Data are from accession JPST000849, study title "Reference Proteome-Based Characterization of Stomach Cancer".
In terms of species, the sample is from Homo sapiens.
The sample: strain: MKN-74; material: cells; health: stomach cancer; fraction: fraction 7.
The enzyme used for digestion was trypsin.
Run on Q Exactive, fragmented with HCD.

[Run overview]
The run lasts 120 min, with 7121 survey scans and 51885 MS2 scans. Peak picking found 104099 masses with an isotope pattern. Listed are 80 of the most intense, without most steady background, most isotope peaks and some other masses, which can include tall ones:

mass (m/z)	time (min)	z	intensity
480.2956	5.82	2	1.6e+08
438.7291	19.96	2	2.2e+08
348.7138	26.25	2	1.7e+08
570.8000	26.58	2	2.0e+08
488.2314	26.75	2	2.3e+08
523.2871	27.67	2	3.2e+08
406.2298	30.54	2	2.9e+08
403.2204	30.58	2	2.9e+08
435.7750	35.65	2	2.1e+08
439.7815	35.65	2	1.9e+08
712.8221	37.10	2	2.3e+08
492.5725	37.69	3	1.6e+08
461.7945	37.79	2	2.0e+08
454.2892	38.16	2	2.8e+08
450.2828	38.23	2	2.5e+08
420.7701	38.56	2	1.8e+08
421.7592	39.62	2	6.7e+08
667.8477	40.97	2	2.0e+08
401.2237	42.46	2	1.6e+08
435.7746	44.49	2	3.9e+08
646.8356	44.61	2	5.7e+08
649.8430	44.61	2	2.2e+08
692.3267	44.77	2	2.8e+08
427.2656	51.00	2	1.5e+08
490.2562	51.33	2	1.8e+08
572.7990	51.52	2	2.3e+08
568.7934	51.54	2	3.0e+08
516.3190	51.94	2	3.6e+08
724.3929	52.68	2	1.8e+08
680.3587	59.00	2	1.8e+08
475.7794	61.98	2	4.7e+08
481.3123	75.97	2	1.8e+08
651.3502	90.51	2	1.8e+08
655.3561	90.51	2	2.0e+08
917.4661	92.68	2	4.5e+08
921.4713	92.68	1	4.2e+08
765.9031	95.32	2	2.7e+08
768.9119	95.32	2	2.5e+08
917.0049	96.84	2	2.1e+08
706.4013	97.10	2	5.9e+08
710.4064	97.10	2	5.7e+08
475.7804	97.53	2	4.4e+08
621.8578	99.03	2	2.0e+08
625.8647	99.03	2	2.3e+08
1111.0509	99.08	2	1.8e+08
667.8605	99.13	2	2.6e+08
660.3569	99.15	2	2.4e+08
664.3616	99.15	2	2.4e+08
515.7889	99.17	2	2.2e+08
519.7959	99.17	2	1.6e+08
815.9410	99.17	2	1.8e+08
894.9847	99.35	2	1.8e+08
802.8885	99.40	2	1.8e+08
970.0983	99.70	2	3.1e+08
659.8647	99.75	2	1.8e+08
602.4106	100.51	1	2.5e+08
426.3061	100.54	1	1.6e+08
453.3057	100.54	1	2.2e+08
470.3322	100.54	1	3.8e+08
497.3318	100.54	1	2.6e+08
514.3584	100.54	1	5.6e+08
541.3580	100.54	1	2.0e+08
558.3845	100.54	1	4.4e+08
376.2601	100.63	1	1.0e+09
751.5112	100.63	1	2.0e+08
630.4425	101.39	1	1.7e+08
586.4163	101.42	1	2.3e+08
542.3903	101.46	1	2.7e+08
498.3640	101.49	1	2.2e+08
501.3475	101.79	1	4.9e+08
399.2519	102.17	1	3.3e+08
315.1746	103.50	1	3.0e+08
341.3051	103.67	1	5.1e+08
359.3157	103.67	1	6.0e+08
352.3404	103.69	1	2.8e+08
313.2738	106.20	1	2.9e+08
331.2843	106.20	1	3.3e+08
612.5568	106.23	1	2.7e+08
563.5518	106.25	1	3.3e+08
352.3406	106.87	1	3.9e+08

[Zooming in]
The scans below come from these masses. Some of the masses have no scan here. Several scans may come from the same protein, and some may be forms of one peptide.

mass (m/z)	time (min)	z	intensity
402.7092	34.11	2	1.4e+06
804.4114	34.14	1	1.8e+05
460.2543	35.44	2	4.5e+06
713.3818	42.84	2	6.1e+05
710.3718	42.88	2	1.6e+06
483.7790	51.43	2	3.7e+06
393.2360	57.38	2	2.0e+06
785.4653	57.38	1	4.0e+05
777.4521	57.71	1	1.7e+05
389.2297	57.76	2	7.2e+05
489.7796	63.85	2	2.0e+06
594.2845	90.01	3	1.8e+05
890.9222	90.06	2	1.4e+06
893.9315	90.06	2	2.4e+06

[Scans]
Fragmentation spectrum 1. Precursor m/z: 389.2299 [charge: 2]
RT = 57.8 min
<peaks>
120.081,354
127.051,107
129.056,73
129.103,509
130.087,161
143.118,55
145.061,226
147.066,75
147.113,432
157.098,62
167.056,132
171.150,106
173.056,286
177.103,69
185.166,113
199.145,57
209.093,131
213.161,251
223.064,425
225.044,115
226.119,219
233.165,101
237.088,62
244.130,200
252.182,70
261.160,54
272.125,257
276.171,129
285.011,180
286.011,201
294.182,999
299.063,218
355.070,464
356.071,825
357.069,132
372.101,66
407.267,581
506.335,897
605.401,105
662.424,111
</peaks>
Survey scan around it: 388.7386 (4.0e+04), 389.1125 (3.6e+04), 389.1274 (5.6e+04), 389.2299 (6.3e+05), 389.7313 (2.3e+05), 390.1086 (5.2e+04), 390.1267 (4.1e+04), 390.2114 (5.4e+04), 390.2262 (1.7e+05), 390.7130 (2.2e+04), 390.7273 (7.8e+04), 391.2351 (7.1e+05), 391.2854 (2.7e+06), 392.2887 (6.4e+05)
Best candidate: DGVVLFK
Probability: 0.99
Source protein: Protein disulfide-isomerase (P4HB, P07237)
Interpreted peaks: immonium F at 120.081, y1-H2O at 129.103, y1-NH3 at 130.087, a2 at 145.061, y1 at 147.113, internal-GV at 157.098, internal-VV-CO at 171.150, b2 at 173.056, internal-VL-CO at 185.166, internal-VV at 199.145, internal-VL at 213.161, internal-LF-CO at 233.165, a3 at 244.130, internal-LF at 261.160, b3 at 272.125, y2-H2O at 276.171, y2 at 294.182, y3 at 407.267, y4 at 506.335, y5 at 605.401, y6 at 662.424

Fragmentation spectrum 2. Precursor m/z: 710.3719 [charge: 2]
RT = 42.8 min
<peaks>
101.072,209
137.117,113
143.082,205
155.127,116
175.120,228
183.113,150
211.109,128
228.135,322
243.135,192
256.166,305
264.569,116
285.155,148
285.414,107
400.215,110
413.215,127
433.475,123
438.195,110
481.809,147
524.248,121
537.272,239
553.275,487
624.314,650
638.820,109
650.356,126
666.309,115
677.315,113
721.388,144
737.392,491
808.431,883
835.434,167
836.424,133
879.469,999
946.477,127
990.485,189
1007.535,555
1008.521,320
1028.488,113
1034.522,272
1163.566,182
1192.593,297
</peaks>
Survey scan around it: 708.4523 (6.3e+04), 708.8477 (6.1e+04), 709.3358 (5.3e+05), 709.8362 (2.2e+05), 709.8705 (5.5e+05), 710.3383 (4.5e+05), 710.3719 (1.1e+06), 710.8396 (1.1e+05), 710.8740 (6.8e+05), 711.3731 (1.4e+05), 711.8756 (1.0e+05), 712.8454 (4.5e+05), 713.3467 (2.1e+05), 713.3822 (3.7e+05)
Best candidate: LNGQQAALASQYR
Probability: 0.99
Source protein: Protein PRRC2C (PRRC2C, Q9Y520)
Interpreted peaks: immonium Q at 101.072, internal-AA at 143.082, y1 at 175.120, b2-NH3 at 211.109, b2 at 228.135, internal-AAL at 256.166, b3 at 285.155, b4 at 413.215, b5-NH3 at 524.248, y4 at 553.275, y5 at 624.314, y6 at 737.392, y7 at 808.431, y8 at 879.469, y9 at 1007.535, y11 at 1192.593

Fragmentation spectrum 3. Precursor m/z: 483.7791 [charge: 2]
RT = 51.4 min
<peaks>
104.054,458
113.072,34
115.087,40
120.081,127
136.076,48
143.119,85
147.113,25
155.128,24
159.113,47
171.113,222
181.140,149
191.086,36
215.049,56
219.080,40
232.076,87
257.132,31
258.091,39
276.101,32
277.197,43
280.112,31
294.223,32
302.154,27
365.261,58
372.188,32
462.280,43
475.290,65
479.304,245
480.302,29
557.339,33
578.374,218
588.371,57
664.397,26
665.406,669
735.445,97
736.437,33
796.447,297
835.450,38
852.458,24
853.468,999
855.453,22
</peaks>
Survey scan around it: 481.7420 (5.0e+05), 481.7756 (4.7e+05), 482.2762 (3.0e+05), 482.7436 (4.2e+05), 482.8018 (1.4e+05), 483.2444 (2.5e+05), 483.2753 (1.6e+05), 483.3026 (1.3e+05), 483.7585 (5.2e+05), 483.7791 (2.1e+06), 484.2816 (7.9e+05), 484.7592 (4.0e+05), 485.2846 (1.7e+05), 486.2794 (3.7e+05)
Best candidate: IGMSVNAIR(+6.02)
Probability: 0.99
Source protein: Transcription elongation factor A protein 1 (TCEA1, P23193)
Interpreted peaks: immonium M at 104.054, a2 at 143.119, b2 at 171.113, y1 at 181.140, internal-MS-CO at 191.086, internal-MS at 219.080, internal-GMS-H2O at 258.091, internal-GMS at 276.101, y2-NH3 at 277.197, y2 at 294.223, b3 at 302.154, y3 at 365.261, internal-SVNA at 372.188, y4-NH3 at 462.280, y4 at 479.304, y5 at 578.374, y6 at 665.406, y7 at 796.447, y8-H2O at 835.450, y8 at 853.468

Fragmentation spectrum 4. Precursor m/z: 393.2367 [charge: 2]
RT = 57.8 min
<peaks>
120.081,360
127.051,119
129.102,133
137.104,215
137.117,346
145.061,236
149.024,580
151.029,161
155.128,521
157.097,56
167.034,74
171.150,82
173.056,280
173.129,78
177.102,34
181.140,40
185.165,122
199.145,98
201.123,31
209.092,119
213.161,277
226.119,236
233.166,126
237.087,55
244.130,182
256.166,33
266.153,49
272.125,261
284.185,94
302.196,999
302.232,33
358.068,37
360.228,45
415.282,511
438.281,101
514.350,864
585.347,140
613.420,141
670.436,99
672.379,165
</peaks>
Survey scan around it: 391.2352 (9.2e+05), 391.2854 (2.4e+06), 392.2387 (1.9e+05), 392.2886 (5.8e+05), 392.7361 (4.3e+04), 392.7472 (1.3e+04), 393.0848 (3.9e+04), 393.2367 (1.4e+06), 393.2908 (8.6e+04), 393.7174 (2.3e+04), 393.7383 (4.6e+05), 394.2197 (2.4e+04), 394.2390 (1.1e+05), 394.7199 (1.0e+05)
Against scan 1, this peptide measures about 8.01 Da heavier. Shared peaks include scan 1's b2 and b3. Moved by the same mass: that scan's y1 to 155.128, y2 to 302.196, y3 to 415.282, y4 to 514.350, y5 to 613.420.
Best candidate: DGVVLFK(+8.01)
Probability: 0.99
Source protein: Protein disulfide-isomerase (P4HB, P07237)
Interpreted peaks: immonium F at 120.081, internal-GV-CO at 129.102, y1-H2O at 137.117, a2 at 145.061, y1 at 155.128, internal-GV at 157.097, internal-VV-CO at 171.150, b2 at 173.056, internal-VL-CO at 185.165, internal-VV at 199.145, internal-VL at 213.161, a3 at 244.130, internal-GVV at 256.166, b3 at 272.125, y2-H2O at 284.185, y2 at 302.196, internal-VLF at 360.228, y3 at 415.282, y4 at 514.350, y5 at 613.420, y6 at 670.436

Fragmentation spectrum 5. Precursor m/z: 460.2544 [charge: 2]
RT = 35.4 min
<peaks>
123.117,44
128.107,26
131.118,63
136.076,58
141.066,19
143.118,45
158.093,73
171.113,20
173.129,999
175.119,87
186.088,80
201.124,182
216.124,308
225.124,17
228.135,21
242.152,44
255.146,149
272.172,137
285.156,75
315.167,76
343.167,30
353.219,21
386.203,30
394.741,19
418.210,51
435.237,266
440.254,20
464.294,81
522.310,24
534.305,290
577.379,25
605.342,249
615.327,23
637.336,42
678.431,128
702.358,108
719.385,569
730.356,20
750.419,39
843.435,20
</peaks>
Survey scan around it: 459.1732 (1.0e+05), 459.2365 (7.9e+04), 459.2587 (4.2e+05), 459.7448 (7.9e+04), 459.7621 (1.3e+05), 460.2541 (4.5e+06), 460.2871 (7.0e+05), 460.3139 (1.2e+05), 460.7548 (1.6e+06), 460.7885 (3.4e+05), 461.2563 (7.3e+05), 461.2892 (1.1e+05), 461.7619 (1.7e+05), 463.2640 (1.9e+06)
Best candidate: SLNAVYPR
Probability: 0.99
Source protein: 2'-5'-oligoadenylate synthase 3 (OAS3, Q9Y6K5)
Interpreted peaks: immonium Y at 136.076, internal-AV-CO at 143.118, y1-NH3 at 158.093, internal-AV at 171.113, a2 at 173.129, y1 at 175.119, internal-NA at 186.088, b2 at 201.124, internal-LN at 228.135, y2-NH3 at 255.146, y2 at 272.172, internal-NAV at 285.156, b3 at 315.167, b4 at 386.203, y3-NH3 at 418.210, y3 at 435.237, y4 at 534.305, y5 at 605.342, y6-NH3 at 702.358, y6 at 719.385

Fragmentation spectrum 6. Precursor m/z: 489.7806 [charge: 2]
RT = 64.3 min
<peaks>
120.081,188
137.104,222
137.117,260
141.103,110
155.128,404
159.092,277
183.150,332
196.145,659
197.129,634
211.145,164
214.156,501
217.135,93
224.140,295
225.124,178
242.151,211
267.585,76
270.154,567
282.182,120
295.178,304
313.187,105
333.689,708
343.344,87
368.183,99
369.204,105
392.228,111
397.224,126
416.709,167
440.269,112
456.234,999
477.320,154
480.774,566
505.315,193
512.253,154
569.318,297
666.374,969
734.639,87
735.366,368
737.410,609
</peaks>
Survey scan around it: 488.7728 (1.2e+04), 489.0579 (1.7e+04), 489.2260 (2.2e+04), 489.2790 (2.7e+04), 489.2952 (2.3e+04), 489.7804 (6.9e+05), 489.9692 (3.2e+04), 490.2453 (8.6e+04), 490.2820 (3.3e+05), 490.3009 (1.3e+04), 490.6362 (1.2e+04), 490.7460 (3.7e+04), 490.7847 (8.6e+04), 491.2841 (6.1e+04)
Best candidate: QLAPIWDK(+8.01)
Probability: 0.99
Source protein: Protein disulfide-isomerase (P4HB, P07237)
Interpreted peaks: y1-H2O at 137.117, y1 at 155.128, immonium W at 159.092, internal-PI-CO at 183.150, internal-PI at 211.145, a2 at 214.156, b2-H2O at 224.140, b2-NH3 at 225.124, b2 at 242.151, y2 at 270.154, internal-LAP at 282.182, b3-H2O at 295.178, b3 at 313.187, y5^2 at 333.689, y6^2 at 369.204, b4-H2O at 392.228, internal-PIW at 397.224, y3 at 456.234, precursor-H2O^2 at 480.774, b5-H2O at 505.315, internal-PIWD at 512.253, y4 at 569.318, y5 at 666.374, y6 at 737.410

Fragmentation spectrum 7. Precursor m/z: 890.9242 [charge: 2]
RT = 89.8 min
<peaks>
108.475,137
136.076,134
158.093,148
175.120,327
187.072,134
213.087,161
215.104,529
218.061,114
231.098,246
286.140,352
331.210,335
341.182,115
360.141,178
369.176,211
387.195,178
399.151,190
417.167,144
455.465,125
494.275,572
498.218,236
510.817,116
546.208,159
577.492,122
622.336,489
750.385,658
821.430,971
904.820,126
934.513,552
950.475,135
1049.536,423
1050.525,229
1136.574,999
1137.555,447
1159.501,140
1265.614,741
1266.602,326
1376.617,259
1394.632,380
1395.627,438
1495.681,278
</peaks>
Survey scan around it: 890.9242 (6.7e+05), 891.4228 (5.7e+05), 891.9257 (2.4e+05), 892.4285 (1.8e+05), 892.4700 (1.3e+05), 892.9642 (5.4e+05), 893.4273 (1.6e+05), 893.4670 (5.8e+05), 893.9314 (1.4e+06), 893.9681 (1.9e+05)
Best candidate: VDATEESDLAQQYGVR
Probability: 0.99
Source protein: Protein disulfide-isomerase (P4HB, P07237)
Interpreted peaks: immonium Y at 136.076, y1-NH3 at 158.093, y1 at 175.120, internal-DA at 187.072, internal-TE-H2O at 213.087, b2 at 215.104, internal-TE at 231.098, b3 at 286.140, y3 at 331.210, internal-TEE at 360.141, b4-H2O at 369.176, b4 at 387.195, y4 at 494.275, b5-H2O at 498.218, y5 at 622.336, y6 at 750.385, y7 at 821.430, y8 at 934.513, y9 at 1049.536, y10 at 1136.574, b11 at 1159.501, y11 at 1265.614, y12-H2O at 1376.617, y12 at 1394.632, y12 M+1 at 1395.627, y13 at 1495.681

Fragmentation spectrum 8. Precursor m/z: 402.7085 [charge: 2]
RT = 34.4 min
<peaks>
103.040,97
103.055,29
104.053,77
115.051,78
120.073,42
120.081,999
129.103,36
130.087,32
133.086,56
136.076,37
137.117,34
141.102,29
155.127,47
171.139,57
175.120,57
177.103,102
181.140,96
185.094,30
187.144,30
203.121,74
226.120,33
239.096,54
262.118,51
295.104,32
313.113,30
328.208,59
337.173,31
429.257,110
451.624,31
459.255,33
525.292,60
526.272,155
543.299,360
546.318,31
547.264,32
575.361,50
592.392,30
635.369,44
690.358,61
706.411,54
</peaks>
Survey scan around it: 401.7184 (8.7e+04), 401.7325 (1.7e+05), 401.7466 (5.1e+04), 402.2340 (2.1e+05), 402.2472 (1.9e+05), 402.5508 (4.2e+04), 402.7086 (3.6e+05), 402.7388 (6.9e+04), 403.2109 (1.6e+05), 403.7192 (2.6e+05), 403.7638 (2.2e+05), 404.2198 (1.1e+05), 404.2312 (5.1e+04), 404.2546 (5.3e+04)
Best candidate: GGFNTFR(+6.02)
Probability: 0.99
Source protein: Probable ATP-dependent RNA helicase DDX5 (DDX5, P17844)
Interpreted peaks: b2 at 115.051, immonium F at 120.081, y1 at 181.140, b3 at 262.118, y2 at 328.208, y5-NH3^2 at 337.173, y3 at 429.257, y4-H2O at 525.292, y4-NH3 at 526.272, y4 at 543.299, y5 at 690.358

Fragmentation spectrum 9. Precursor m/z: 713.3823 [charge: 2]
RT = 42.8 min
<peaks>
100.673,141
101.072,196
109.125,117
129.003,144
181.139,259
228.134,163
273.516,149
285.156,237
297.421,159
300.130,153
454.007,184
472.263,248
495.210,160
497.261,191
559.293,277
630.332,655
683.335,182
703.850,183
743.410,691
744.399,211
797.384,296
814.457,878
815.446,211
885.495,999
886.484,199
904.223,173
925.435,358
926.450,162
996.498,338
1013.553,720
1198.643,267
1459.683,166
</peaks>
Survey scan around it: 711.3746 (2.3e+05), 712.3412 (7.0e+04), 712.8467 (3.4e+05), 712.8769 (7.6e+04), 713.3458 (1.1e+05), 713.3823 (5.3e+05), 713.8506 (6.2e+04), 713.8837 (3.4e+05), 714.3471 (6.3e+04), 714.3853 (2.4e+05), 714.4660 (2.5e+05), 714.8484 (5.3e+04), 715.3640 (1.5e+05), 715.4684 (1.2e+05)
Compared with scan 2, this peptide measures about 6.02 Da heavier. Shared peaks include that scan's b2 and b3. Shifted by that mass: that scan's y1 to 181.139, y4 to 559.293, y5 to 630.332, y6 to 743.410, y7 to 814.457.
Best candidate: LNGQQAALASQYR(+6.02)
Probability: 0.99
Source protein: Protein PRRC2C (PRRC2C, Q9Y520)
Interpreted peaks: immonium Q at 101.072, y1 at 181.139, b2 at 228.134, b3 at 285.156, internal-NGQ at 300.130, y3 at 472.263, y4 at 559.293, y5 at 630.332, b7 at 683.335, y6 at 743.410, y7 at 814.457, y8 at 885.495, y9 at 1013.553, y11 at 1198.643

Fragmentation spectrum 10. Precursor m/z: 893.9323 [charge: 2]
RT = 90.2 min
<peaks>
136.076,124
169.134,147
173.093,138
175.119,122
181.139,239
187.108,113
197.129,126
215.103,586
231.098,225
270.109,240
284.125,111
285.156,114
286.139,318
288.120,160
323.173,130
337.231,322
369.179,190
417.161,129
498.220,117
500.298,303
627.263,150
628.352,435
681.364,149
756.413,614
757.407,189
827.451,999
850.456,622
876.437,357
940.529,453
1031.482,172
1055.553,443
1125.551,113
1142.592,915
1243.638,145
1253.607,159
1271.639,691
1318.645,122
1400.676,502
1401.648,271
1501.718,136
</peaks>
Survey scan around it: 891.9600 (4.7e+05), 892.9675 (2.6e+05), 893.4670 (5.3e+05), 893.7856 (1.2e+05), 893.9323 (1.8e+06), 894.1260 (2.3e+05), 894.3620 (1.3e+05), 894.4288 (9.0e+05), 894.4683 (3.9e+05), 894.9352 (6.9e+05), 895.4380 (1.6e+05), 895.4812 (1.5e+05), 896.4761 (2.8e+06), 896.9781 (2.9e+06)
Compared with scan 7, this peptide measures about 6.02 Da heavier. Recurring here: scan 7's b2 and b3. Moved by the same mass: scan 7's y1 to 181.139, y3 to 337.231, y4 to 500.298, y5 to 628.352, y6 to 756.413.
Best candidate: VDATEESDLAQQYGVR(+6.02)
Probability: 0.99
Source protein: Protein disulfide-isomerase (P4HB, P07237)
Interpreted peaks: immonium Y at 136.076, internal-AT at 173.093, y1 at 181.139, a2 at 187.108, b2 at 215.103, internal-TE at 231.098, internal-DAT-H2O at 270.109, b3 at 286.139, internal-DAT at 288.120, y3 at 337.231, b4-H2O at 369.179, internal-DATE at 417.161, b5-H2O at 498.220, y4 at 500.298, b6-H2O at 627.263, y5 at 628.352, y6 at 756.413, y7 at 827.451, y8 at 940.529, y9 at 1055.553, y10-NH3 at 1125.551, y10 at 1142.592, y11-H2O at 1253.607, y11 at 1271.639, y12 at 1400.676, y13 at 1501.718

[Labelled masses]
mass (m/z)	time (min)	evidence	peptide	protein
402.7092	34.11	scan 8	GGFNTFR(+6.02)	DDX5
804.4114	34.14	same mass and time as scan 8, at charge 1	GGFNTFR(+6.02)	DDX5
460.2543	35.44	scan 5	SLNAVYPR	OAS3
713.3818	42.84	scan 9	LNGQQAALASQYR(+6.02)	PRRC2C
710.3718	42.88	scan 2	LNGQQAALASQYR	PRRC2C
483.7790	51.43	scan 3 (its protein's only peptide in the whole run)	IGMSVNAIR(+6.02)	TCEA1 (rests on one peptide)
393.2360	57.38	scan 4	DGVVLFK(+8.01)	P4HB
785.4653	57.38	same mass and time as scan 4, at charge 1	DGVVLFK(+8.01)	P4HB
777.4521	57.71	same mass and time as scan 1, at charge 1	DGVVLFK	P4HB
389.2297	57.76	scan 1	DGVVLFK	P4HB
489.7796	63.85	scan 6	QLAPIWDK(+8.01)	P4HB
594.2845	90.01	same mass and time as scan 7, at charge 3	VDATEESDLAQQYGVR	P4HB
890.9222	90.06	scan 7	VDATEESDLAQQYGVR	P4HB
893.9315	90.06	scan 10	VDATEESDLAQQYGVR(+6.02)	P4HB

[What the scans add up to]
- Scans 1, 4, 6, 7 and 10: 3 peptides of Protein disulfide-isomerase (P4HB, P07237). These scans cover residues 82-97, 201-207 and 402-409 of its 508 residues.